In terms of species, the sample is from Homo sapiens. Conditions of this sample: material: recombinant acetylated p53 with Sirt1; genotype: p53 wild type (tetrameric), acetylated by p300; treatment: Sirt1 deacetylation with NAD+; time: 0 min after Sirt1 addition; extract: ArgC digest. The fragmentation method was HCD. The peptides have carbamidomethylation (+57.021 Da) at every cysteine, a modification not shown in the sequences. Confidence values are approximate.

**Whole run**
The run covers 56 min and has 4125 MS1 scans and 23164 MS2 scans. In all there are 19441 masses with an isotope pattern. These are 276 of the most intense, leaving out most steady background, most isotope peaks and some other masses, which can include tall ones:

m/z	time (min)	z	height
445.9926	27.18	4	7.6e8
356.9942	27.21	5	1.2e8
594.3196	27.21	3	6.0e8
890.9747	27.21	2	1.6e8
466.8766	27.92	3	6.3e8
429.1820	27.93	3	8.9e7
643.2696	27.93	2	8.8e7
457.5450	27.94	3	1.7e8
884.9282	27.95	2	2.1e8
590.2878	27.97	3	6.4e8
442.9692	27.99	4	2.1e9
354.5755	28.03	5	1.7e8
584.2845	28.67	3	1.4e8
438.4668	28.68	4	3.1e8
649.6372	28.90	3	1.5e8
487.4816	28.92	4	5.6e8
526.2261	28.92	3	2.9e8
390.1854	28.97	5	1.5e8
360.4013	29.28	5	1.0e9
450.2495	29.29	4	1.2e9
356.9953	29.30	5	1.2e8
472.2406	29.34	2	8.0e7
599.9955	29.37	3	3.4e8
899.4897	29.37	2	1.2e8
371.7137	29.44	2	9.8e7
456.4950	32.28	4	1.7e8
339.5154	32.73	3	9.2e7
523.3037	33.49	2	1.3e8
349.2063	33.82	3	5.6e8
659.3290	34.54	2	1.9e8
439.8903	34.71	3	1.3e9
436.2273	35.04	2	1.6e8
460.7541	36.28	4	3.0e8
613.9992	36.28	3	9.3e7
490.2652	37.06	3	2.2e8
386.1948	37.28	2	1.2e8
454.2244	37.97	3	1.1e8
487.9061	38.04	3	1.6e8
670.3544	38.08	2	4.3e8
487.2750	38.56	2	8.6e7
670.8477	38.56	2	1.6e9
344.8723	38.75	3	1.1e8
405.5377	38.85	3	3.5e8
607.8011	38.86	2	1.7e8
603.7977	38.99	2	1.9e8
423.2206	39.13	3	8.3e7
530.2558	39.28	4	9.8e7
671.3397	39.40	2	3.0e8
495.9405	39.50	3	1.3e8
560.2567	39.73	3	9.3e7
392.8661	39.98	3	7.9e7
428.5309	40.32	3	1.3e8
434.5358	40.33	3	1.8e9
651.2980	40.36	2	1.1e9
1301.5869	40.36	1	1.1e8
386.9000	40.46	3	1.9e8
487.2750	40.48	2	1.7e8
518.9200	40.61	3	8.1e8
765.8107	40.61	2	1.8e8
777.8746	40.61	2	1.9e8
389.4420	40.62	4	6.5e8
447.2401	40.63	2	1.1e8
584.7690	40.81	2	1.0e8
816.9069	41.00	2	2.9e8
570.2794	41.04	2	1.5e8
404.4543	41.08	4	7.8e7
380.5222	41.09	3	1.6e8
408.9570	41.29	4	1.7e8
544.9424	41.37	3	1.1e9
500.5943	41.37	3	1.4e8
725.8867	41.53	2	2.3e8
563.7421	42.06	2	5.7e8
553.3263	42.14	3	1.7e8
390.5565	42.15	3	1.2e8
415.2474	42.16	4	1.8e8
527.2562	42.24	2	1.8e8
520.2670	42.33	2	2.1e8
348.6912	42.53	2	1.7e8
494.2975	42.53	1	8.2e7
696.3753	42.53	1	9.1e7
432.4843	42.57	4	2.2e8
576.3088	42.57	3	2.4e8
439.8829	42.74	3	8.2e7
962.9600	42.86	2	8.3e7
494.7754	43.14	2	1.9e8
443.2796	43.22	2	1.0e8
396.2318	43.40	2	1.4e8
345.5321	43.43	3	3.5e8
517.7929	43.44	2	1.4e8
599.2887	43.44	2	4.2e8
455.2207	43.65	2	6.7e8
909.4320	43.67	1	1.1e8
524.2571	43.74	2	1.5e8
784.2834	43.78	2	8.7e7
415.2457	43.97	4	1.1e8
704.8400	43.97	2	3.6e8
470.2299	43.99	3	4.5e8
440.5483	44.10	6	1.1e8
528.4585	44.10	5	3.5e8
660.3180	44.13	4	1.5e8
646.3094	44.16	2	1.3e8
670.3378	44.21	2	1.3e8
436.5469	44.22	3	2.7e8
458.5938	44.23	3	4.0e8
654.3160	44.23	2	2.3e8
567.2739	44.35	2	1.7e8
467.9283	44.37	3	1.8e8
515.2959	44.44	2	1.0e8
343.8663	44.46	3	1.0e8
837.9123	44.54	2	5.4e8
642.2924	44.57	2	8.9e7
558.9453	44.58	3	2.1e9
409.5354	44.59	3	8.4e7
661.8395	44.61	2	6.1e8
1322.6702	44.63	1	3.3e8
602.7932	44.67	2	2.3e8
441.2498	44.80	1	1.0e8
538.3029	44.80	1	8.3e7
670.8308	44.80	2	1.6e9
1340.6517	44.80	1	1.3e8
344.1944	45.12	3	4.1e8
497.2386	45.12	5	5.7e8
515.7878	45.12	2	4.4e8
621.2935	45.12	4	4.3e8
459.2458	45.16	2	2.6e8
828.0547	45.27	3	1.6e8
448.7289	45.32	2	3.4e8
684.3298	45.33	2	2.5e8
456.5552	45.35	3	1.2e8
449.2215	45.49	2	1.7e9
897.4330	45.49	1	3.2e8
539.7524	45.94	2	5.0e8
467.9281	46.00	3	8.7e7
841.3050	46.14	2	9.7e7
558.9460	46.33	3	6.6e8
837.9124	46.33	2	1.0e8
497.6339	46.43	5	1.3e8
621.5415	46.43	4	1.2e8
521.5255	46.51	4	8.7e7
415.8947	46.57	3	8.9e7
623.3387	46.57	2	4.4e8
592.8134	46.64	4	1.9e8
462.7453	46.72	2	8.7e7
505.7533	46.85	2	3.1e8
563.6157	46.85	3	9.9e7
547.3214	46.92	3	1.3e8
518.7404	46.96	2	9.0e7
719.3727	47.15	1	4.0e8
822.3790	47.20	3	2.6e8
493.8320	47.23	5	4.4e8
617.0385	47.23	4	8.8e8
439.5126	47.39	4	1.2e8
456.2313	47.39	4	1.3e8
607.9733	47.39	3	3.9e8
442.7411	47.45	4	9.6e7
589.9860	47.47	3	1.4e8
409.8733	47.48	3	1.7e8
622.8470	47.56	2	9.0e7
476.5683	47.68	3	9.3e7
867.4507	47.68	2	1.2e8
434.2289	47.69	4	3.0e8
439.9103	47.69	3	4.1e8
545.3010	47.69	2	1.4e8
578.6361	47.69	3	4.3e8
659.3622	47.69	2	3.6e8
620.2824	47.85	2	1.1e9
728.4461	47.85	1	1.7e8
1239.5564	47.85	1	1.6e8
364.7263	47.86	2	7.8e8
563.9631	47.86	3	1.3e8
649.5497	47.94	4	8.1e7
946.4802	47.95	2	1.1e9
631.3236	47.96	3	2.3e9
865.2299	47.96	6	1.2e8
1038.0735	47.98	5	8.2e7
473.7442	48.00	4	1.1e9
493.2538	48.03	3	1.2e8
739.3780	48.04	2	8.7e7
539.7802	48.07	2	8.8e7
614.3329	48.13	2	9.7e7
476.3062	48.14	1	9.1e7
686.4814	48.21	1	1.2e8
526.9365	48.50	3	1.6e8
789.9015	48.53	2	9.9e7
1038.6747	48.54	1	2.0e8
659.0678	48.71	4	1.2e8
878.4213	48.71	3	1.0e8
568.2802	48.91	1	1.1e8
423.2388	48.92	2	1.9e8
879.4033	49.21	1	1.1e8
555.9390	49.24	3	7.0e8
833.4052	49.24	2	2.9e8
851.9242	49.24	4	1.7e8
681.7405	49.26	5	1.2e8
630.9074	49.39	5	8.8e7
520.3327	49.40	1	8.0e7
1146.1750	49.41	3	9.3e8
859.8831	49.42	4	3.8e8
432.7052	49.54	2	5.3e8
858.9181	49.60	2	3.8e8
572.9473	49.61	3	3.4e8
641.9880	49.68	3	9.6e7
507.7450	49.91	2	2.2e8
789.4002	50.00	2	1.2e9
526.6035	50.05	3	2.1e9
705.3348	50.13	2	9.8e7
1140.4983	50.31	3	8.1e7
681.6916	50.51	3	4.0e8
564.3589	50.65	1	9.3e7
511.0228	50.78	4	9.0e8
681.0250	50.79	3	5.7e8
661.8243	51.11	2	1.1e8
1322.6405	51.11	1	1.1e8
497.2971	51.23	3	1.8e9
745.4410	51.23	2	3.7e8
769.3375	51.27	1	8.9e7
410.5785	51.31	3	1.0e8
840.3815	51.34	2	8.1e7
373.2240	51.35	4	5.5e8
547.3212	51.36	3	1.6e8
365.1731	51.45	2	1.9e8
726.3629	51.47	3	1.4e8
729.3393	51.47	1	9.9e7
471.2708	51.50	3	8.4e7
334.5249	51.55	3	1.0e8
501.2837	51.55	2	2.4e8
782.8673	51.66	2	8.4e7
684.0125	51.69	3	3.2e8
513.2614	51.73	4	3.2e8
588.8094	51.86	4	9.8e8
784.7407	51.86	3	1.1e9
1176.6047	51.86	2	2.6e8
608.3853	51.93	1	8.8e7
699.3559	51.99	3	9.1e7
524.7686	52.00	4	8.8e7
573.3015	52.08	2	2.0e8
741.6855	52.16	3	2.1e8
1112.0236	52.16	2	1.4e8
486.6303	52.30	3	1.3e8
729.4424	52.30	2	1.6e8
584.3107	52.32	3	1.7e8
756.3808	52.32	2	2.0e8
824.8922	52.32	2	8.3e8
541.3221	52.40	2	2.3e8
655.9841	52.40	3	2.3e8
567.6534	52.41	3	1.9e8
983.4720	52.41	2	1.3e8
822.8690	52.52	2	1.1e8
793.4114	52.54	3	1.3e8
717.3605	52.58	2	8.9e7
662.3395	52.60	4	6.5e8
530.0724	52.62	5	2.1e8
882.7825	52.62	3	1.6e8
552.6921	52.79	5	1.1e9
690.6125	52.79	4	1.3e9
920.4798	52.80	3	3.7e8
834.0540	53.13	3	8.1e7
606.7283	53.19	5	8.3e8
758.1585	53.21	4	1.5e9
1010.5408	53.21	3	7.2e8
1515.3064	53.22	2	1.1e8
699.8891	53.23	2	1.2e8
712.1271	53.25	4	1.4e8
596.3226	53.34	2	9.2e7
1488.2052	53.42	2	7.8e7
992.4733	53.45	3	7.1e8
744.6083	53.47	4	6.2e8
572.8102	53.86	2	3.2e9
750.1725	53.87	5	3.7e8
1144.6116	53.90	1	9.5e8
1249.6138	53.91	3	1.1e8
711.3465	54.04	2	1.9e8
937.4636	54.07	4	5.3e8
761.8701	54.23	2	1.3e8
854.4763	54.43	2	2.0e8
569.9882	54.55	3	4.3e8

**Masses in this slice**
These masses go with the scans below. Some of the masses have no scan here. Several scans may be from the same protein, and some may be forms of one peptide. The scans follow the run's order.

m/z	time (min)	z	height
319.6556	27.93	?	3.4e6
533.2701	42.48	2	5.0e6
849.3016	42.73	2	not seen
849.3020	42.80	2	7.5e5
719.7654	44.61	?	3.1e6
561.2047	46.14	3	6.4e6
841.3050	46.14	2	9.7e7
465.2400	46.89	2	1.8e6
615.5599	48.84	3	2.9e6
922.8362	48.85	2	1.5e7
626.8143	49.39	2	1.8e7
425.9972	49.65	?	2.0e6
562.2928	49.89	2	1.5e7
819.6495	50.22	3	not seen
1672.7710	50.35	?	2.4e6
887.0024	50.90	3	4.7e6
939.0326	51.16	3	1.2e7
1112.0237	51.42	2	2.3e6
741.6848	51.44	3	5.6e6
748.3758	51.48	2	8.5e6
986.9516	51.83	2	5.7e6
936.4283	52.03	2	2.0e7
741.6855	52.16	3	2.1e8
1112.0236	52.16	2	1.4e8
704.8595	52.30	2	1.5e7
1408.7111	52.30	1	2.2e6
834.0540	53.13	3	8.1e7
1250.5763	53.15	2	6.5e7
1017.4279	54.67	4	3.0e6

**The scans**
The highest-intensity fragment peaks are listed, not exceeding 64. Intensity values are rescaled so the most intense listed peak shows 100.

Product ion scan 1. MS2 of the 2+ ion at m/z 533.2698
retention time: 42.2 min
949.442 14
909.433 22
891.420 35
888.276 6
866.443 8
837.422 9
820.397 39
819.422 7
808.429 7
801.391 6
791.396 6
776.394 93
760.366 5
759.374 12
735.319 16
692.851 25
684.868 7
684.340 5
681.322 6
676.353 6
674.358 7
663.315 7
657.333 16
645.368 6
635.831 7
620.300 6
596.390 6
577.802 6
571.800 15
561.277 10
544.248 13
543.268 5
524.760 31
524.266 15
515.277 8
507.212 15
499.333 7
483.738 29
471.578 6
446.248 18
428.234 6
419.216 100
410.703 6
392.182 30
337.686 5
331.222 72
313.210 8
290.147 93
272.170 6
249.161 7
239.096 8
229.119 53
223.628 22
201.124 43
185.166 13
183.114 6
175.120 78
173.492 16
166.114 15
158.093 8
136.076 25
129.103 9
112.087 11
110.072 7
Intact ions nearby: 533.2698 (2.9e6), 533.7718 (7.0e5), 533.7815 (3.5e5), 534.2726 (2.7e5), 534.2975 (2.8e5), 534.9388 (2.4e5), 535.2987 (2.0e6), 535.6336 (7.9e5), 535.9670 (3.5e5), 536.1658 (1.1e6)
Assignment: not identified

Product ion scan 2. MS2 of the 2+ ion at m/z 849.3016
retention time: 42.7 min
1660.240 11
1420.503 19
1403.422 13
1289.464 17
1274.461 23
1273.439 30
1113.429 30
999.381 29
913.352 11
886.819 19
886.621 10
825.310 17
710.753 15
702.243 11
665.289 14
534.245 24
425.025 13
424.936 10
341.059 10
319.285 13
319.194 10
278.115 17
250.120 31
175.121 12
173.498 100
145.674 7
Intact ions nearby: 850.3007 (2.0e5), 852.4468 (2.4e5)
Assignment: NYM[Oxidation]CNSSCMGGMNR
Est. probability: 99%
Matched peaks:
y(1): 175.121
a(2): 250.120
b(2): 278.115
y(5): 534.245
y(6): 665.289
y(12)-NH3(2+): 702.243
y(12)(2+): 710.753
y(7): 825.310
y(9): 999.381
y(10): 1113.429
y(11): 1273.439
y(12): 1420.503

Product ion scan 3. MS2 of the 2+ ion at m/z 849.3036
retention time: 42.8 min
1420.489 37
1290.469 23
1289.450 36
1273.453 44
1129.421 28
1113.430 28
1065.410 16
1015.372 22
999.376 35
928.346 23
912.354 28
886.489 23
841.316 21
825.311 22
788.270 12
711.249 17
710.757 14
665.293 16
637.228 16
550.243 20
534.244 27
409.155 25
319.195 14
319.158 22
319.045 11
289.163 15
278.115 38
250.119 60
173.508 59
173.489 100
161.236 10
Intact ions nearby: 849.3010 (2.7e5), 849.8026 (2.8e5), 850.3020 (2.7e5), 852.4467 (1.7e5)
Assignment: NYMCNSSCM[Oxidation]GGMNR
Est. probability: 45%
Competing matches: NYMCNSSCMGGM[Oxidation]NR (confidence 45%); NYM[Oxidation]CNSSCMGGMNR (confidence 5%)
Same sequence; the site is what is uncertain.
Matched peaks (top candidate):
a(2): 250.119
b(2): 278.115
y(2): 289.163
b(3): 409.155
y(5): 534.244
y(12)(2+): 710.757
y(7): 841.316
y(8): 928.346
y(9): 1015.372
y(10): 1129.421
y(11): 1289.450
y(12): 1420.489

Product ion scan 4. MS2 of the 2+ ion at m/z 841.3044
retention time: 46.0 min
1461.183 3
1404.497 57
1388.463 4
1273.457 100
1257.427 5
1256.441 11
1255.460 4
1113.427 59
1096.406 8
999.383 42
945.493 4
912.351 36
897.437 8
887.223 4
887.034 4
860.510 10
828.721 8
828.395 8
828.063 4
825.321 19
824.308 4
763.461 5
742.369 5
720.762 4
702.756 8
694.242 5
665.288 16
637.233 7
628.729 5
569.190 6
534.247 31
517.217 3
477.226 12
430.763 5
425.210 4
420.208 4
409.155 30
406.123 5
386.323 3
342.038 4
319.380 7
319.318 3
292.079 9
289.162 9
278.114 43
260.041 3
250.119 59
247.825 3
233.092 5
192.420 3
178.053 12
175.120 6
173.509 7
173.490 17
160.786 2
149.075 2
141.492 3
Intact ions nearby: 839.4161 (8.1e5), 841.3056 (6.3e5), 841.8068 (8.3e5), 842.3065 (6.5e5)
Against scan 2, the neutral mass is about 15.99 Da lighter. The peaks in common include scan 2's b(2), y(1), y(5), y(6), y(7), y(9), y(10) and y(11). Moved by the same mass, divided by the ion's charge: that scan's y(12) to 1404.497, y(12)(2+) to 702.756.
Assignment: NYMCNSSCMGGMNR
Est. probability: 99%
Matched peaks:
y(1): 175.120
a(2): 250.119
b(2): 278.114
y(2): 289.162
int. MC: 292.079
int. MCN: 406.123
b(3): 409.155
y(3): 420.208
y(4): 477.226
y(5)-NH3: 517.217
y(5): 534.247
b(4): 569.190
y(11)(2+): 637.233
y(6): 665.288
y(12)-NH3(2+): 694.242
y(12)(2+): 702.756
y(7): 825.321
y(8): 912.351
y(9): 999.383
y(10)-NH3: 1096.406
y(10): 1113.427
y(11)-H2O: 1255.460
y(11)-NH3: 1256.441
y(11): 1273.457
y(12): 1404.497

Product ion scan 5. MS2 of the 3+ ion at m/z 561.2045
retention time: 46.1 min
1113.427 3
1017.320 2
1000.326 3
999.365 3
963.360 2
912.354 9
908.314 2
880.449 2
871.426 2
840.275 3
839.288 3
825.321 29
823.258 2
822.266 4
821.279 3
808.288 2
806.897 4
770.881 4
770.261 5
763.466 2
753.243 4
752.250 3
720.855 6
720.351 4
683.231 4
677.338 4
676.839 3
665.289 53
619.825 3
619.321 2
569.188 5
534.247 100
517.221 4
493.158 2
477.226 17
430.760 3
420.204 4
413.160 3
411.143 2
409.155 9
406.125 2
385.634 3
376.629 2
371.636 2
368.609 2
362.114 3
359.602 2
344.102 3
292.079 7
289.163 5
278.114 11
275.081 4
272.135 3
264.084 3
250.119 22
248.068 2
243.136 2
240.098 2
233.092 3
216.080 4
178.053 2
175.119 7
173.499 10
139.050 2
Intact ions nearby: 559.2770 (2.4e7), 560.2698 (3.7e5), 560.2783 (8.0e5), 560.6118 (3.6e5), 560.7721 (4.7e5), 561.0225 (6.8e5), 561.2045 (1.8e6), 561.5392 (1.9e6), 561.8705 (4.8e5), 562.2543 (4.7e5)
The same neutral mass as scan 4, in a different charge state and at about the same time. Recurring here: scan 4's y(2), y(3), y(4), y(5), y(6), y(7), y(8) and y(10).
Assignment: NYMCNSSCMGGMNR
Est. probability: 99%
Matched peaks:
y(1): 175.119
a(2): 250.119
int. MC-CO: 264.084
y(2)-NH3: 272.135
int. CN: 275.081
b(2): 278.114
y(2): 289.163
int. MC: 292.079
int. CNS-H2O: 344.102
int. CNS: 362.114
int. MCN: 406.125
b(3): 409.155
y(7)(2+): 413.160
y(3): 420.204
y(4): 477.226
int. MCNS: 493.158
y(5)-NH3: 517.221
y(5): 534.247
b(4): 569.188
y(6): 665.289
b(5): 683.231
b(6)-H2O: 752.250
b(6)-NH3: 753.243
b(6): 770.261
y(7)-NH3: 808.288
y(7): 825.321
b(7)-H2O: 839.288
b(7)-NH3: 840.275
y(8): 912.354
b(8): 1017.320
y(10): 1113.427

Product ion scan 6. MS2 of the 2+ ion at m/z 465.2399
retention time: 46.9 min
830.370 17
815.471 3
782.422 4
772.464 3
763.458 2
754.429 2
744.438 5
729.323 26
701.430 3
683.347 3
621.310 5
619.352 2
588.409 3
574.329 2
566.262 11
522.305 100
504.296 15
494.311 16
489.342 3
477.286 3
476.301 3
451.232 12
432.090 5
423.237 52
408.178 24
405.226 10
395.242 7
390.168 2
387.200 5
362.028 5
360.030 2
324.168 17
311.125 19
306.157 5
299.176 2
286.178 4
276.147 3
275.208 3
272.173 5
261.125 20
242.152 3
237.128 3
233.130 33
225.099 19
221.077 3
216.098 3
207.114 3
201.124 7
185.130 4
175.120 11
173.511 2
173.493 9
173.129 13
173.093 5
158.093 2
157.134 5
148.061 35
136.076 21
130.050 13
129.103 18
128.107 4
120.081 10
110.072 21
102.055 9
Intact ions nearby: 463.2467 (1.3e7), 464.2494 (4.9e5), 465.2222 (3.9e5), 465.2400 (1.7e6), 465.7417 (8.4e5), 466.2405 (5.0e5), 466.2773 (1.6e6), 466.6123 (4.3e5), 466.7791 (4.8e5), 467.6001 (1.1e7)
Assignment: HSVVVPYE
Est. probability: 99%
Matched peaks:
imm(E): 102.055
imm(H): 110.072
y(1)-H2O: 130.050
imm(Y): 136.076
y(1): 148.061
b(2): 225.099
int. PY-CO: 233.130
int. PY: 261.125
int. SVV: 286.178
b(3)-H2O: 306.157
y(2): 311.125
b(3): 324.168
y(3)-H2O: 390.168
a(4): 395.242
b(4)-H2O: 405.226
y(3): 408.178
b(4): 423.237
a(5): 494.311
b(5)-H2O: 504.296
b(5): 522.305
a(7): 754.429
b(7): 782.422

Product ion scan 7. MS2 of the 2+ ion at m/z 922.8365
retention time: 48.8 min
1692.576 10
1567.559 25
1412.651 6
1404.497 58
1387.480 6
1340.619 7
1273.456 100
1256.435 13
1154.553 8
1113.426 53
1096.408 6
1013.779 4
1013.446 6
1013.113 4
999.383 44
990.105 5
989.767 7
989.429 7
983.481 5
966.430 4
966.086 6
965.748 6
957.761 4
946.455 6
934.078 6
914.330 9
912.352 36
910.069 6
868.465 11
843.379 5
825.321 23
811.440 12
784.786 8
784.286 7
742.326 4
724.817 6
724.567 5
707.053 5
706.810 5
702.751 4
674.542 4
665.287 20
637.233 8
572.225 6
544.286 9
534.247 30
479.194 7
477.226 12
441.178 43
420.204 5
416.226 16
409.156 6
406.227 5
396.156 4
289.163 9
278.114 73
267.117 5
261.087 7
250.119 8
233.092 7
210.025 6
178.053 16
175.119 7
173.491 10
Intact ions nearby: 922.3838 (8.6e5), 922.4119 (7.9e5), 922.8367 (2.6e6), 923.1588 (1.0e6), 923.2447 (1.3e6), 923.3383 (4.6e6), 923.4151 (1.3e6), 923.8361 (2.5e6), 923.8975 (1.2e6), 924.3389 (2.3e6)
Relative to scan 4, this peptide measures about 163.06 Da heavier. Shared peaks include that scan's y(7), y(8), y(9), y(10), y(11), y(11)(2+), y(12) and y(12)(2+). Shifted by that mass: scan 4's b(2) to 441.178 (b(3) here).
Assignment: YNYMCNSSCMGGMNR
Est. probability: 99%
Matched peaks:
y(1): 175.119
a(2): 250.119
b(2)-NH3: 261.087
b(2): 278.114
y(2): 289.163
int. NYM: 409.156
y(3): 420.204
b(3): 441.178
y(4): 477.226
y(5): 534.247
y(11)(2+): 637.233
y(6): 665.287
y(12)(2+): 702.751
y(13)(2+): 784.286
y(13)(2+) M+1: 784.786
y(7): 825.321
y(8): 912.352
precursor-NH3(2+): 914.330
y(9): 999.383
y(10)-NH3: 1096.408
y(10): 1113.426
y(11)-NH3: 1256.435
y(11): 1273.456
y(12)-NH3: 1387.480
y(12): 1404.497
y(13): 1567.559

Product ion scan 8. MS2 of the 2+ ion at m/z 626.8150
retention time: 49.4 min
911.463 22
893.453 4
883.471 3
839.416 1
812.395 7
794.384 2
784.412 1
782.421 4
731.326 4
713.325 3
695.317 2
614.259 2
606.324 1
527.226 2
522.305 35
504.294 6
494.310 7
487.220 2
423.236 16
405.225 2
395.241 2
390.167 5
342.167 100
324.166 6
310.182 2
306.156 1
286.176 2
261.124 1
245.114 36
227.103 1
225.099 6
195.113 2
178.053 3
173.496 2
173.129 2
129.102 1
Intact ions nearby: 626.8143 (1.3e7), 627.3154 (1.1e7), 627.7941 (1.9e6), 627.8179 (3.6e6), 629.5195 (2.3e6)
Relative to scan 6, the neutral mass is about 323.15 Da heavier. Shared peaks include scan 6's b(2), b(3), b(4), b(5) and b(7). Shifted by that mass: scan 6's y(3) to 731.326 (y(6) here).
Assignment: HSVVVPYEPPE
Est. probability: 99%
Matched peaks:
int. PP: 195.113
b(2): 225.099
y(2)-H2O: 227.103
y(2): 245.114
int. PY: 261.124
int. SVV: 286.176
b(3)-H2O: 306.156
b(6)(2+): 310.182
b(3): 324.166
y(3): 342.167
int. PYE: 390.167
a(4): 395.241
b(4)-H2O: 405.225
b(4): 423.236
int. PYEP: 487.220
a(5): 494.310
b(5)-H2O: 504.294
b(5): 522.305
y(6): 731.326
b(7): 782.421
a(8): 883.471
b(8)-H2O: 893.453
b(8): 911.463

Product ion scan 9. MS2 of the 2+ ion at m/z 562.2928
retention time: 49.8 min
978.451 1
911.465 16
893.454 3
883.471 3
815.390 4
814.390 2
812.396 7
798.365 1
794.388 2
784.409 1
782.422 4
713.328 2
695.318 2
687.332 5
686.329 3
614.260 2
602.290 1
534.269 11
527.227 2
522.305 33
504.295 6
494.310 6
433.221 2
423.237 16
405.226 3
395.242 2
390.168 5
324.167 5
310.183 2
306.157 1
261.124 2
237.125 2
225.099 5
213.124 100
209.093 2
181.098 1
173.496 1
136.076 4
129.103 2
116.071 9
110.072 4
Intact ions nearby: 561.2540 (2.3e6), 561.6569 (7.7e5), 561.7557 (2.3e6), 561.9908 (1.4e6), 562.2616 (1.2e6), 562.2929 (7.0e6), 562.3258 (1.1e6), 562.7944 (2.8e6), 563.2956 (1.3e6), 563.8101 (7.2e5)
Against scan 8, the neutral mass is about 129.04 Da lighter. The peaks in common include that scan's b(2), b(3), b(4), b(5), b(6)(2+), b(7) and b(8). Shifted by that mass: that scan's y(2) to 116.071 (y(1) here), y(3) to 213.124 (y(2) here), y(6) to 602.290 (y(5) here).
Assignment: HSVVVPYEPP
Est. probability: 99%
Matched peaks:
imm(H): 110.072
y(1): 116.071
imm(Y): 136.076
y(2): 213.124
b(2): 225.099
int. PY: 261.124
b(3)-H2O: 306.157
b(6)(2+): 310.183
b(3): 324.167
int. PYE: 390.168
a(4): 395.242
b(4)-H2O: 405.226
b(4): 423.237
a(5): 494.310
b(5)-H2O: 504.295
b(5): 522.305
y(5): 602.290
b(7): 782.422
a(8): 883.471
b(8)-H2O: 893.454
b(8): 911.465

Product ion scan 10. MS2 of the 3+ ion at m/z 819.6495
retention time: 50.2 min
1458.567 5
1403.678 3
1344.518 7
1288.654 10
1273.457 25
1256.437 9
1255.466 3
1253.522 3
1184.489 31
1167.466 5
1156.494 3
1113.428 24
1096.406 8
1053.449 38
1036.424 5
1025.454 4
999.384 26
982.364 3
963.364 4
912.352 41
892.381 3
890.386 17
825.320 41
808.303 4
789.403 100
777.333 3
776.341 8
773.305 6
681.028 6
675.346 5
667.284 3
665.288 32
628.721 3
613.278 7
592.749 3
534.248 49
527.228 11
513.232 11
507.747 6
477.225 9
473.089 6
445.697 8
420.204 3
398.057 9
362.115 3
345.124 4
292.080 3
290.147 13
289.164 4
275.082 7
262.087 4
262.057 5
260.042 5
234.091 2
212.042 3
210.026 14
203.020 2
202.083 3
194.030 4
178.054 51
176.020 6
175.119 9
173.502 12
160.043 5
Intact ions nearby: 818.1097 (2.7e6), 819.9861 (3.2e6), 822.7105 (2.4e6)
Compared with scan 7, this peptide measures about 612.27 Da heavier. Recurring here: that scan's y(4), y(5), y(6), y(7), y(8), y(9), y(10) and y(11). Shifted by that mass: that scan's b(2) to 890.386 (b(7) here), b(3) to 1053.449 (b(8) here).
Assignment: CTTIHYNYMCNSSCMGGMNR
Est. probability: 99%
Matched peaks:
y(1): 175.119
int. NS: 202.083
a(2): 234.091
b(2): 262.087
int. CN: 275.082
y(2): 289.164
int. MC: 292.080
b(3)-H2O: 345.124
int. CNS: 362.115
y(3): 420.204
b(7)(2+): 445.697
y(4): 477.225
b(8)(2+): 527.228
y(5): 534.248
b(9)(2+): 592.749
b(5): 613.278
y(11)-NH3(2+): 628.721
y(6): 665.288
b(12)(2+): 773.305
b(6): 776.341
y(7): 825.320
b(7): 890.386
y(8): 912.352
y(9)-NH3: 982.364
y(9): 999.384
a(8): 1025.454
b(8)-NH3: 1036.424
b(8): 1053.449
y(10)-NH3: 1096.406
y(10): 1113.428
a(9): 1156.494
b(9)-NH3: 1167.466
b(9): 1184.489
y(11)-NH3: 1256.437
y(11): 1273.457
b(10): 1344.518
b(11): 1458.567

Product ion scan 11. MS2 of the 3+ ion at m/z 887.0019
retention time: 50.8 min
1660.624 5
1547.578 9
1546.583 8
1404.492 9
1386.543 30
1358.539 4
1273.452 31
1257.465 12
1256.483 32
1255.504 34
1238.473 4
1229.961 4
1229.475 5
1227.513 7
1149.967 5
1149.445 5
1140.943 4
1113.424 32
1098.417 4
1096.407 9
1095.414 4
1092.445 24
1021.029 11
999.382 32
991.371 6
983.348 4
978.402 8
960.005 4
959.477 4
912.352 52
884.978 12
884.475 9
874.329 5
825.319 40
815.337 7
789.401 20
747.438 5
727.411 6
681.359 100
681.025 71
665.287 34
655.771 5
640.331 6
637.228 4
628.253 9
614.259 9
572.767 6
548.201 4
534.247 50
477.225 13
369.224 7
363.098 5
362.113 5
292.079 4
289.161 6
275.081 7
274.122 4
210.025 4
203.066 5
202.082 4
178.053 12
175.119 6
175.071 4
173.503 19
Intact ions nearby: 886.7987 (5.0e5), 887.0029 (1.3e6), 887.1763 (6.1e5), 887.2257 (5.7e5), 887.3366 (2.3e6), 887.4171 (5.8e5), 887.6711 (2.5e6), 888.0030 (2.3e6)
Relative to scan 10, this peptide measures about 202.06 Da heavier. Recurring here: scan 10's y(4), y(5), y(6), y(7), y(8), y(9), y(10) and y(11). Moved by the same mass, divided by the ion's charge: that scan's b(5) to 815.337 (b(7) here), b(6) to 978.402 (b(8) here), b(7) to 1092.445 (b(9) here), b(8) to 1255.504 (b(10) here), b(8)(2+) to 628.253 (b(10)(2+) here).
Assignment: SDCTTIHYNYMCNSSCMGGMNR
Est. probability: 99%
Matched peaks:
a(2): 175.071
y(1): 175.119
int. NS: 202.082
b(2): 203.066
int. CN: 275.081
y(2): 289.161
int. MC: 292.079
int. CNS: 362.113
b(3): 363.098
y(4): 477.225
y(5): 534.247
b(10)(2+): 628.253
y(11)(2+): 637.228
y(6): 665.287
b(7): 815.337
y(7): 825.319
b(14)(2+): 874.329
y(8): 912.352
b(8): 978.402
y(16)(2+): 991.371
y(9): 999.382
b(9): 1092.445
y(10)-H2O: 1095.414
y(10)-NH3: 1096.407
y(10): 1113.424
a(10): 1227.513
b(10)-NH3: 1238.473
b(10): 1255.504
y(11): 1273.452
b(11): 1386.543
y(12): 1404.492
b(12): 1546.583
b(12) M+1: 1547.578
b(13): 1660.624

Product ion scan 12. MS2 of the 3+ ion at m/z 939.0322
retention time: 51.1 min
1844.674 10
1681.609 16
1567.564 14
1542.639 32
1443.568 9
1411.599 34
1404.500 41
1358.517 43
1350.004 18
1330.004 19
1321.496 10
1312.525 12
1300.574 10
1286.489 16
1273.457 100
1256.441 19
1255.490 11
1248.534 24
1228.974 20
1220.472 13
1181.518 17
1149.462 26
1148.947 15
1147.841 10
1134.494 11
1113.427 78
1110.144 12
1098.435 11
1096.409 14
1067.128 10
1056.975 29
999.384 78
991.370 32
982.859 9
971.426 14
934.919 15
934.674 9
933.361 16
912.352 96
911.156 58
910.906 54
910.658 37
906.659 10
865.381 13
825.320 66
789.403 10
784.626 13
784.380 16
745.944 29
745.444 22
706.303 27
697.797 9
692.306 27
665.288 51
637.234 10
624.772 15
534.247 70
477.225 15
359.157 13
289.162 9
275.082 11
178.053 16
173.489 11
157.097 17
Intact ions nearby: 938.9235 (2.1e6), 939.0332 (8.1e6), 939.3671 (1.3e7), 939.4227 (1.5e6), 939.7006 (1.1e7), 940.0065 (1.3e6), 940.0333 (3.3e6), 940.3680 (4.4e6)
Relative to scan 11, this peptide measures about 156.09 Da heavier. The peaks in common include scan 11's y(7), y(8), y(9), y(10), y(11), y(11)(2+), y(12) and y(16)(2+). Shifted by that mass: that scan's b(2) to 359.157 (b(4) here), b(7) to 971.426 (b(9) here), b(8) to 1134.494 (b(10) here), b(9) to 1248.534 (b(11) here), b(10) to 1411.599 (b(12) here).
Assignment: VGSDCTTIHYNYMCNSSCMGGMNR
Est. probability: 99%
Matched peaks:
b(2): 157.097
int. CN: 275.082
y(2): 289.162
b(4): 359.157
y(4): 477.225
y(5): 534.247
b(11)(2+): 624.772
y(11)(2+): 637.234
y(6): 665.288
b(12)-NH3(2+): 697.797
b(12)(2+): 706.303
y(7): 825.320
y(8): 912.352
precursor-NH3(3+): 933.361
b(9): 971.426
y(16)-NH3(2+): 982.859
y(16)(2+): 991.370
y(9): 999.384
y(10)-NH3: 1096.409
y(18)(2+): 1098.435
y(10): 1113.427
b(10): 1134.494
y(20)-NH3(2+): 1220.472
y(20)(2+): 1228.974
b(11): 1248.534
y(11)-NH3: 1256.441
y(11): 1273.457
y(21)(2+): 1286.489
y(22)-NH3(2+): 1321.496
y(22)(2+): 1330.004
y(23)-NH3(2+): 1350.004
y(23)(2+): 1358.517
y(12): 1404.500
b(12): 1411.599
b(13): 1542.639
y(13): 1567.564
y(14): 1681.609
y(15): 1844.674

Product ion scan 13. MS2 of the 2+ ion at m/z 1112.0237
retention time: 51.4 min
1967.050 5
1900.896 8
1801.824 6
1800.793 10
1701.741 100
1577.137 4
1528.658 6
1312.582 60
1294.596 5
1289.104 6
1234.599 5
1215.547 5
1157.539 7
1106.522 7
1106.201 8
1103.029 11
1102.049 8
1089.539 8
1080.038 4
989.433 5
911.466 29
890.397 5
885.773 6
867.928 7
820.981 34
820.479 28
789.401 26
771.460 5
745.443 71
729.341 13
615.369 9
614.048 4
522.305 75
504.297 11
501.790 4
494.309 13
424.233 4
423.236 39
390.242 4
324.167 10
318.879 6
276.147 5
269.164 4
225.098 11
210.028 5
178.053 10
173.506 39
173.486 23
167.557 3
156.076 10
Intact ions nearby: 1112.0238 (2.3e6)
Compared with scan 8, this peptide measures about 970.42 Da heavier. The peaks in common include that scan's b(2), b(3), b(4), b(5) and b(8). Shifted by that mass: that scan's y(2) to 1215.547 (y(11) here), y(3) to 1312.582 (y(12) here), y(6) to 1701.741 (y(15) here).
Assignment: HSVVVPYEPPEVGSDCTTIH
Est. probability: 90%
Matched peaks:
y(1): 156.076
b(2): 225.098
y(2): 269.164
b(3): 324.167
b(4): 423.236
a(5): 494.309
b(5)-H2O: 504.297
b(5): 522.305
b(8): 911.466
y(9): 989.433
precursor-H2O(2+): 1103.029
y(11): 1215.547
b(11): 1234.599
y(12)-H2O: 1294.596
y(12): 1312.582
y(15): 1701.741
y(16): 1800.793

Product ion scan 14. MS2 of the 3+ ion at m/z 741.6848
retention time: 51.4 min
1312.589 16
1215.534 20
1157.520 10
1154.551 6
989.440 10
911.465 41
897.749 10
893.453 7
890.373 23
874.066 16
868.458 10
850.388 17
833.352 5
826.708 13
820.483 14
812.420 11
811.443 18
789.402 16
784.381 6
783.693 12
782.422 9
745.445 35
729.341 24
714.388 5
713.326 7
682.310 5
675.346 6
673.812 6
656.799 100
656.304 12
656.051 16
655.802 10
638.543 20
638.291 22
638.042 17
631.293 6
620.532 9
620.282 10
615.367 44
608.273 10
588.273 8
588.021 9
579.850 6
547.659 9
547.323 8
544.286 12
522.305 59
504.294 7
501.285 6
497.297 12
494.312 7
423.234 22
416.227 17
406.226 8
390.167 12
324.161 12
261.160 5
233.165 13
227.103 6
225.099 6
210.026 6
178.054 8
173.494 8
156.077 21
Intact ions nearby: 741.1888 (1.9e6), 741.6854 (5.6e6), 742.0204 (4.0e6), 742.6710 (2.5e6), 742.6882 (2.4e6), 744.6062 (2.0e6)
The same neutral mass as scan 13, at another charge and at about the same time. The peaks in common include scan 13's b(2), b(4), b(5), b(8), y(1), y(9), y(11) and y(12).
Assignment: HSVVVPYEPPEVGSDCTTIH
Est. probability: 99%
Matched peaks:
y(1): 156.077
b(2): 225.099
int. EP: 227.103
int. PYE: 390.167
b(4): 423.234
a(5): 494.312
b(5)-H2O: 504.294
b(5): 522.305
b(10)-H2O(2+): 544.286
y(11)(2+): 608.273
y(5): 631.293
y(12)(2+): 656.799
b(7): 782.422
y(7): 833.352
y(8): 890.373
b(8)-H2O: 893.453
b(8): 911.465
y(9): 989.440
y(11): 1215.534
y(12): 1312.589

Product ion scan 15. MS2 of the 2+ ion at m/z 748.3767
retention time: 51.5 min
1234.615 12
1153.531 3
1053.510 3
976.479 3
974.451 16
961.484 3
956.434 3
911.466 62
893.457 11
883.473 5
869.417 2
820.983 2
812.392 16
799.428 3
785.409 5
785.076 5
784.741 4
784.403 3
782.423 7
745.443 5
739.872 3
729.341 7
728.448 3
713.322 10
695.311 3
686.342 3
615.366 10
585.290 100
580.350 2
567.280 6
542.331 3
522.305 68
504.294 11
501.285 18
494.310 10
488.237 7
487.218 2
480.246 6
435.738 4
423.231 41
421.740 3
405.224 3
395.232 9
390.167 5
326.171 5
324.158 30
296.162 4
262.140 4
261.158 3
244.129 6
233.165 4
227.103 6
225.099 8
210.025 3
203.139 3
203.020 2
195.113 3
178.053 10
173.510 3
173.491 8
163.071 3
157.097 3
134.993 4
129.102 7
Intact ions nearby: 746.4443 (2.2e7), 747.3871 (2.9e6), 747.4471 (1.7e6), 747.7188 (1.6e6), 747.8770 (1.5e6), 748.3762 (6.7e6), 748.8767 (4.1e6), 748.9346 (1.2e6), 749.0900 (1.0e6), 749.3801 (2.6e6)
Compared with scan 8, this peptide measures about 243.12 Da heavier. Shared peaks include that scan's b(2), b(4), b(5), b(7) and b(8). Shifted by that mass: scan 8's y(2) to 488.237 (y(5) here), y(3) to 585.290 (y(6) here), y(6) to 974.451 (y(9) here).
Assignment: HSVVVPYEPPEVGS
Est. probability: 99%
Matched peaks:
int. VG-CO: 129.102
int. VG: 157.097
y(2): 163.071
int. PP: 195.113
b(2): 225.099
int. EP: 227.103
y(3)-H2O: 244.129
y(3): 262.140
int. EPP: 324.158
int. PEV: 326.171
int. PYE: 390.167
b(4)-H2O: 405.224
b(4): 423.231
int. PPEVG: 480.246
int. PYEP: 487.218
y(5): 488.237
a(5): 494.310
b(5)-H2O: 504.294
b(5): 522.305
y(6)-H2O: 567.280
y(6): 585.290
b(7): 782.423
a(8): 883.473
b(8)-H2O: 893.457
b(8): 911.466
y(9)-H2O: 956.434
y(9): 974.451
b(11): 1234.615

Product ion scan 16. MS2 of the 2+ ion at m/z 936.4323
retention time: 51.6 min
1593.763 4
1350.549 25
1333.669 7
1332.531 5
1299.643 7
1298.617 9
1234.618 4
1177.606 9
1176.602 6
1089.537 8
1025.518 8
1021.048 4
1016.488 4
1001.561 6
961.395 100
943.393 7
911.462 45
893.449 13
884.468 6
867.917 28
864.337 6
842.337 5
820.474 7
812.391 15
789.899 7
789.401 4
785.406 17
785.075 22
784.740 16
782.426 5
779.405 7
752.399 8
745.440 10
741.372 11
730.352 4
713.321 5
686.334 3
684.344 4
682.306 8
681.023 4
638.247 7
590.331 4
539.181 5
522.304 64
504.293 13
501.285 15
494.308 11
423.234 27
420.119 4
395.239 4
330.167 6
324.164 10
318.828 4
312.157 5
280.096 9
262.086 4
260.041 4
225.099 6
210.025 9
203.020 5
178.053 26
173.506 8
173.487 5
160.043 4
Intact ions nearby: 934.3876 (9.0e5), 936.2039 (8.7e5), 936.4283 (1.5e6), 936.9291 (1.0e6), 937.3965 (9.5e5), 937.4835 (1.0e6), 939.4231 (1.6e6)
Compared with scan 14, the neutral mass is about 351.18 Da lighter. Shared peaks include that scan's b(2), b(4), b(5), b(7) and b(8). Moved by the same mass: that scan's y(8) to 539.181 (y(5) here), y(9) to 638.247 (y(6) here), y(11) to 864.337 (y(8) here), y(12) to 961.395 (y(9) here).
Assignment: HSVVVPYEPPEVGSDCT
Est. probability: 99%
Matched peaks:
b(2): 225.099
y(2)-H2O: 262.086
y(2): 280.096
b(3): 324.164
a(4): 395.239
int. GSDC: 420.119
b(4): 423.234
a(5): 494.308
b(5)-H2O: 504.293
b(5): 522.304
y(5): 539.181
y(6): 638.247
b(14)-H2O(2+): 730.352
b(7): 782.426
y(8): 864.337
b(8)-H2O: 893.449
b(8): 911.462
y(9)-H2O: 943.393
y(9): 961.395
b(11): 1234.618
y(12)-H2O: 1332.531
b(12): 1333.669
y(12): 1350.549

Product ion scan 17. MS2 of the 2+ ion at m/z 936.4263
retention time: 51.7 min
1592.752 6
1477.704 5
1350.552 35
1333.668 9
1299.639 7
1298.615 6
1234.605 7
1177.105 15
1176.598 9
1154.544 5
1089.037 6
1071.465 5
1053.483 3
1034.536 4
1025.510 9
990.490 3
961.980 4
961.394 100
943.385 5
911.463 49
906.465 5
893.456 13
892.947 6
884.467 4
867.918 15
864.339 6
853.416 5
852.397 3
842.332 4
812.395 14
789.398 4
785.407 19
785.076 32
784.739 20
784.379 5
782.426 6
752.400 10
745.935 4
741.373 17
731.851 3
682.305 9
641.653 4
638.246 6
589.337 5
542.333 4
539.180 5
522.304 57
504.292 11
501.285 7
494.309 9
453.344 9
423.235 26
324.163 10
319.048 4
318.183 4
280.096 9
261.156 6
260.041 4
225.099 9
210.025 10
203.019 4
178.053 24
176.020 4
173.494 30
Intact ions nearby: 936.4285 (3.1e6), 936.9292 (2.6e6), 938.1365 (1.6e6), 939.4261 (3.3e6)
The same precursor as scan 16 and at about the same time. The peaks in common include scan 16's b(11), b(12), y(2), y(5), y(6), y(8), y(9) and y(12).
Assignment: HSVVVPYEPPEVGSDCT
Est. probability: 99%
Matched peaks:
b(2): 225.099
y(2): 280.096
b(3): 324.163
b(4): 423.235
a(5): 494.309
b(5)-H2O: 504.292
b(5): 522.304
y(5): 539.180
y(6): 638.246
b(7): 782.426
y(8): 864.339
b(8)-H2O: 893.456
b(8): 911.463
y(9)-H2O: 943.385
y(9): 961.394
b(11): 1234.605
b(12): 1333.668
y(12): 1350.552
b(15): 1592.752

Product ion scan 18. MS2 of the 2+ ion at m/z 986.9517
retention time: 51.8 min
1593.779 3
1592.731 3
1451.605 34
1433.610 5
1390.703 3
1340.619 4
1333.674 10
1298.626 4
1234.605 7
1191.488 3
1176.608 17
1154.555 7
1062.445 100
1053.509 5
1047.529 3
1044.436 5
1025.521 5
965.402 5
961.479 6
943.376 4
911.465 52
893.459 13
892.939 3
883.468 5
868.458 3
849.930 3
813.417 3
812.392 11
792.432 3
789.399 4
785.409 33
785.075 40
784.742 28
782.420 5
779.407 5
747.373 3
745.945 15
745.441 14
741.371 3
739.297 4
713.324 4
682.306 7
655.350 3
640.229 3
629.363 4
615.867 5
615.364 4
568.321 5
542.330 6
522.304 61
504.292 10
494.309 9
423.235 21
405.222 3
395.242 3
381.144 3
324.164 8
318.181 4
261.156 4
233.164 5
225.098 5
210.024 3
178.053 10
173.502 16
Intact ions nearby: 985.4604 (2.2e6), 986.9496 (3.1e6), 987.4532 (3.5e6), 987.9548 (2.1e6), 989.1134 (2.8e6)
Compared with scan 16, this peptide measures about 101.04 Da heavier. The peaks in common include that scan's b(2), b(3), b(4), b(5), b(7), b(8), b(11) and b(12). Moved by the same mass: that scan's y(2) to 381.144 (y(3) here), y(5) to 640.229 (y(6) here), y(6) to 739.297 (y(7) here), y(9) to 1062.445 (y(10) here), y(12) to 1451.605 (y(13) here).
Assignment: HSVVVPYEPPEVGSDCTT
Est. probability: 99%
Matched peaks:
b(2): 225.098
b(3): 324.164
y(3): 381.144
a(4): 395.242
b(4)-H2O: 405.222
b(4): 423.235
a(5): 494.309
b(5)-H2O: 504.292
b(5): 522.304
y(6): 640.229
y(7): 739.297
b(7): 782.420
a(8): 883.468
b(8)-H2O: 893.459
b(8): 911.465
y(9): 965.402
y(10)-H2O: 1044.436
y(10): 1062.445
y(11): 1191.488
b(11): 1234.605
b(12): 1333.674
b(13): 1390.703
y(13)-H2O: 1433.610
y(13): 1451.605

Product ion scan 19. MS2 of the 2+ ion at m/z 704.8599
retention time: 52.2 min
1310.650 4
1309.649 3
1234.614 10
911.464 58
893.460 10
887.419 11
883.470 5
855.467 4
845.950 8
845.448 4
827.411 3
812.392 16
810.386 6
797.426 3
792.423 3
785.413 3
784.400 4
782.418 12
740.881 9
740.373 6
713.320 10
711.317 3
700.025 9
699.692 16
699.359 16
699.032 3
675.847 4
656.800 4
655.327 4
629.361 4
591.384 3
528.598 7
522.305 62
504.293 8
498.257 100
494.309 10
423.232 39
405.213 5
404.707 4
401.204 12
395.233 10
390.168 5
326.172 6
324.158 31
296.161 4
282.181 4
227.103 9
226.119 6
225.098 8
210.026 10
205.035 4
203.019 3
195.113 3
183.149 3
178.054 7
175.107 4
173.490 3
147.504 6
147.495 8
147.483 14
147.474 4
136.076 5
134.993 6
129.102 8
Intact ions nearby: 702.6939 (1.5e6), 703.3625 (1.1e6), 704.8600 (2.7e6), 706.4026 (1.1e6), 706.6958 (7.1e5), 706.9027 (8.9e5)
Relative to scan 15, the neutral mass is about 87.03 Da lighter. Shared peaks include scan 15's b(2), b(4), b(5), b(7), b(8) and b(11). Shifted by that mass: scan 15's y(3) to 175.107 (y(2) here), y(5) to 401.204 (y(4) here), y(6) to 498.257 (y(5) here), y(9) to 887.419 (y(8) here).
Assignment: HSVVVPYEPPEVG
Est. probability: 99%
Matched peaks:
imm(Y): 136.076
y(2): 175.107
int. PP: 195.113
b(2): 225.098
int. EP: 227.103
int. EPP: 324.158
int. PEV: 326.172
int. PYE: 390.168
y(4): 401.204
b(4): 423.232
a(5): 494.309
y(5): 498.257
b(5)-H2O: 504.293
b(5): 522.305
int. PYEPPE: 713.320
b(7): 782.418
a(8): 883.470
y(8): 887.419
b(8)-H2O: 893.460
b(8): 911.464
b(11): 1234.614

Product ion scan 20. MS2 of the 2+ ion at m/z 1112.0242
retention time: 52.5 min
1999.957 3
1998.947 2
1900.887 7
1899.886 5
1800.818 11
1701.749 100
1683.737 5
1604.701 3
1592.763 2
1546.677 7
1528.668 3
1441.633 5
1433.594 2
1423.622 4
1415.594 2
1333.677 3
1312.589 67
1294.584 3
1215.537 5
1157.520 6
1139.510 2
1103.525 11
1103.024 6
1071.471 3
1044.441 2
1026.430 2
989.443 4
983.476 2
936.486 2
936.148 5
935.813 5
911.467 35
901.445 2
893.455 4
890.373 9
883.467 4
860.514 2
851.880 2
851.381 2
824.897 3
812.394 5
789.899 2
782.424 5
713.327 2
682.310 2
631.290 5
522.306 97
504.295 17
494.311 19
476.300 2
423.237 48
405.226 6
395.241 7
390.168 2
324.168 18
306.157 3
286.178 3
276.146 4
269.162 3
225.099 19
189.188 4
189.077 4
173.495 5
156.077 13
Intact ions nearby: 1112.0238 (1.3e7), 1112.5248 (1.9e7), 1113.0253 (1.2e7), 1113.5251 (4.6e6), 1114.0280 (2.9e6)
The same precursor as scan 13. The peaks in common include scan 13's b(8), y(1), y(2), y(9), y(11), y(12), y(15) and y(16).
Assignment: HSVVVPYEPPEVGSDCTTIH
Est. probability: 99%
Matched peaks:
y(1): 156.077
b(2): 225.099
y(2): 269.162
int. SVV: 286.178
b(3)-H2O: 306.157
b(3): 324.168
int. PYE: 390.168
a(4): 395.241
b(4)-H2O: 405.226
b(4): 423.237
a(5): 494.311
b(5)-H2O: 504.295
b(5): 522.306
y(5): 631.290
b(7): 782.424
y(15)(2+): 851.381
y(15)(2+) M+1: 851.880
a(8): 883.467
y(8): 890.373
b(8)-H2O: 893.455
b(8): 911.467
y(9): 989.443
precursor-H2O(2+): 1103.024
precursor-H2O(2+) M+1: 1103.525
y(11): 1215.537
y(12)-H2O: 1294.584
y(12): 1312.589
b(12): 1333.677
y(13)-H2O: 1423.622
y(13): 1441.633
b(15): 1592.763
y(14): 1604.701
y(15)-H2O: 1683.737
y(15): 1701.749
y(16): 1800.818
y(17): 1899.886
y(17) M+1: 1900.887
y(18): 1998.947
y(18) M+1: 1999.957

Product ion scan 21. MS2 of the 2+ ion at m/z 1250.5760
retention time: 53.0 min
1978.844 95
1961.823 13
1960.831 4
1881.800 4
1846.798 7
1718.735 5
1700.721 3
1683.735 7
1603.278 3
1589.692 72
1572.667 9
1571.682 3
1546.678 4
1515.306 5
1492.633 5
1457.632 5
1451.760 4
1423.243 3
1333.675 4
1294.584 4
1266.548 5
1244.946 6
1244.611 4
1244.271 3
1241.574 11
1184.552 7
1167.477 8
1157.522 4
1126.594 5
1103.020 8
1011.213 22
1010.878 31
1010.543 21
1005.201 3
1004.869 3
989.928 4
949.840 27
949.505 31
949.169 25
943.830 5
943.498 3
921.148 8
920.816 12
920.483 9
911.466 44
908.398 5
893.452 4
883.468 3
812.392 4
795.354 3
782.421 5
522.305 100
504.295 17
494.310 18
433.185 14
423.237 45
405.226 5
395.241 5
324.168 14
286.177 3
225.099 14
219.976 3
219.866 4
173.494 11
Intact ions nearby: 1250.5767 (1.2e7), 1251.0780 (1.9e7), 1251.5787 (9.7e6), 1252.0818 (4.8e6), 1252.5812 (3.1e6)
Against scan 20, this peptide measures about 277.10 Da heavier. Shared peaks include that scan's b(2), b(3), b(4), b(5), b(7), b(8) and b(12). Shifted by that mass: that scan's y(1) to 433.185 (y(3) here), y(5) to 908.398 (y(7) here), y(8) to 1167.477 (y(10) here), y(9) to 1266.548 (y(11) here), y(11) to 1492.633 (y(13) here).
Assignment: HSVVVPYEPPEVGSDCTTIHYN
Est. probability: 99%
Matched peaks:
b(2): 225.099
int. SVV: 286.177
b(3): 324.168
a(4): 395.241
b(4)-H2O: 405.226
b(4): 423.237
y(3): 433.185
a(5): 494.310
b(5)-H2O: 504.295
b(5): 522.305
b(7): 782.421
y(14)(2+): 795.354
a(8): 883.468
b(8)-H2O: 893.452
y(7): 908.398
b(8): 911.466
y(17)(2+): 989.928
b(20)(2+): 1103.020
y(10): 1167.477
b(21)(2+): 1184.552
precursor-H2O(2+): 1241.574
y(11): 1266.548
b(12): 1333.675
y(13): 1492.633
y(14)-H2O: 1571.682
y(14)-NH3: 1572.667
y(14): 1589.692
y(15)-H2O: 1700.721
y(15): 1718.735
y(16): 1881.800
y(17)-H2O: 1960.831
y(17)-NH3: 1961.823
y(17): 1978.844

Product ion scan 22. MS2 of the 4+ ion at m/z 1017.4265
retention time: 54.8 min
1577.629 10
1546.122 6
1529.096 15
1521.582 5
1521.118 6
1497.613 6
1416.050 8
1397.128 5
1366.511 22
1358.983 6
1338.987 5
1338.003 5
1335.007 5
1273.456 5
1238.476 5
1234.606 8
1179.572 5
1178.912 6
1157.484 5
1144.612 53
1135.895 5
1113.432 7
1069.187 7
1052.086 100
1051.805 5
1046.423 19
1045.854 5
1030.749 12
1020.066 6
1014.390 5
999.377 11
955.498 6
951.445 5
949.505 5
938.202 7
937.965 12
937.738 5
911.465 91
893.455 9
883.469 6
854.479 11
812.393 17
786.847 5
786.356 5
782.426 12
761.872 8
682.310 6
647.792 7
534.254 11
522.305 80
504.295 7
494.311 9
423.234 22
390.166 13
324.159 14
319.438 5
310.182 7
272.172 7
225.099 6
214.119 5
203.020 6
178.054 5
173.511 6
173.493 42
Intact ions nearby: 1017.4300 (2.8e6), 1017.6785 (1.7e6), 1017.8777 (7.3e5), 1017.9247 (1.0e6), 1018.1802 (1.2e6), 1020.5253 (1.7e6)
Assignment: HSVVVPYEPPEVGSDCTTIHYNYM[Oxidation]CNSSCMGGMNR via the M+2 peak
Est. probability: 90%
Matched peaks:
b(2): 225.099
b(6)(2+): 310.182
int. EPP: 324.159
int. PYE: 390.166
b(4): 423.234
a(5): 494.311
b(5)-H2O: 504.295
b(5): 522.305
y(5): 534.254
b(7): 782.426
a(8): 883.469
b(8)-H2O: 893.455
b(8): 911.465
y(9): 999.377
b(27)(3+): 1051.805
y(27)(3+): 1052.086
y(10): 1113.432
b(11): 1234.606
y(11): 1273.456
y(22)(2+): 1338.003
y(23)(2+): 1366.511
y(24)(2+): 1416.050
y(26)(2+): 1529.096
y(27)(2+): 1577.629

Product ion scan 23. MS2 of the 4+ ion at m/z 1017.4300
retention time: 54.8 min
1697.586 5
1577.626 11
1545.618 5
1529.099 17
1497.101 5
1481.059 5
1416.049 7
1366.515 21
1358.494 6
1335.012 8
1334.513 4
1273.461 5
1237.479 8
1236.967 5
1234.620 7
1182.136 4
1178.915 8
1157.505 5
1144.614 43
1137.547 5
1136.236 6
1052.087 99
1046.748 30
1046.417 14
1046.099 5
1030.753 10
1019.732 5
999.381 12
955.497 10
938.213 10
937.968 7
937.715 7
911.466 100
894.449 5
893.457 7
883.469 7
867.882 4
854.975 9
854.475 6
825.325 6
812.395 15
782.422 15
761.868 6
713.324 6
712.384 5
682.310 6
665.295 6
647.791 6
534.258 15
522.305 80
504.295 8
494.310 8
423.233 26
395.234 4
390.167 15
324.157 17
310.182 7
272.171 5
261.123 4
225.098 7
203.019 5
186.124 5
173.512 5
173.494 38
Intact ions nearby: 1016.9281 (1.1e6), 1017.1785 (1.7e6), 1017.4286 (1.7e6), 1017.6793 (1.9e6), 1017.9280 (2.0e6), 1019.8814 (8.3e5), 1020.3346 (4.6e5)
Assignment: HSVVVPYEPPEVGSDCTTIHYNYM[Oxidation]CNSSCMGGMNR via the M+2 peak
Est. probability: 90%
Matched peaks:
b(2): 225.098
int. PY: 261.123
b(6)(2+): 310.182
int. EPP: 324.157
int. PYE: 390.167
b(4): 423.233
a(5): 494.310
b(5)-H2O: 504.295
b(5): 522.305
y(6): 665.295
b(7): 782.422
y(7): 825.325
b(16)-H2O(2+): 867.882
a(8): 883.469
b(8)-H2O: 893.457
b(8): 911.466
y(9): 999.381
y(26)(3+): 1019.732
y(27)(3+): 1052.087
b(11): 1234.620
y(20)(2+): 1236.967
y(20)(2+) M+1: 1237.479
y(11): 1273.461
y(23)-CH4SO(2+): 1334.513
y(23)-CH4SO(2+) M+1: 1335.012
y(23)(2+): 1366.515
y(24)(2+): 1416.049
y(26)-CH4SO(2+): 1497.101
y(26)(2+): 1529.099
y(27)-CH4SO(2+): 1545.618
y(27)(2+): 1577.626
y(14): 1697.586

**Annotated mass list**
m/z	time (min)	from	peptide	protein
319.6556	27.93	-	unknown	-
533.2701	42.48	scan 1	unknown	-
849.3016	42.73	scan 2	NYM[Oxidation]CNSSCMGGMNR	TP53
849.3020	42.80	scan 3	NYMCNSSCM[Oxidation]GGMNR (site uncertain)	TP53
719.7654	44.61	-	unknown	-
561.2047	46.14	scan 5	NYMCNSSCMGGMNR	TP53
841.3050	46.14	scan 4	NYMCNSSCMGGMNR	TP53
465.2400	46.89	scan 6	HSVVVPYE	TP53
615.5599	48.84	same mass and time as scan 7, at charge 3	YNYMCNSSCMGGMNR	TP53
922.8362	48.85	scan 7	YNYMCNSSCMGGMNR	TP53
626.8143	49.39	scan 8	HSVVVPYEPPE	TP53
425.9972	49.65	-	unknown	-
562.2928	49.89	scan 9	HSVVVPYEPP	TP53
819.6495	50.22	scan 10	CTTIHYNYMCNSSCMGGMNR	TP53
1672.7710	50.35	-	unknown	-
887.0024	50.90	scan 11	SDCTTIHYNYMCNSSCMGGMNR	TP53
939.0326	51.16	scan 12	VGSDCTTIHYNYMCNSSCMGGMNR	TP53
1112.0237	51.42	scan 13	HSVVVPYEPPEVGSDCTTIH	TP53
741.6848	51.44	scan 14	HSVVVPYEPPEVGSDCTTIH	TP53
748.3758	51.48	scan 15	HSVVVPYEPPEVGS	TP53
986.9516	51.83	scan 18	HSVVVPYEPPEVGSDCTT	TP53
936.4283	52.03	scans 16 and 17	HSVVVPYEPPEVGSDCT	TP53
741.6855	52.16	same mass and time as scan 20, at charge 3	HSVVVPYEPPEVGSDCTTIH	TP53
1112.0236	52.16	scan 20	HSVVVPYEPPEVGSDCTTIH	TP53
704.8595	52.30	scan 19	HSVVVPYEPPEVG	TP53
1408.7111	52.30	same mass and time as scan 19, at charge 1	HSVVVPYEPPEVG	TP53
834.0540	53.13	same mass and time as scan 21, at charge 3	HSVVVPYEPPEVGSDCTTIHYN	TP53
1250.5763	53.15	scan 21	HSVVVPYEPPEVGSDCTTIHYN	TP53
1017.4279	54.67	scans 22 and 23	HSVVVPYEPPEVGSDCTTIHYNYM[Oxidation]CNSSCMGGMNR via the M+2 peak	TP53

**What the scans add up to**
- Scans 2, 3, 4, 5, 6, 7, 8, 9, 10, 11, 12, 13, 14, 15, 16, 17, 18, 19, 20, 21, 22 and 23: 15 peptides of Cellular tumor antigen p53 (TP53, P04637). These scans cover residues 214-248 of its 393 residues.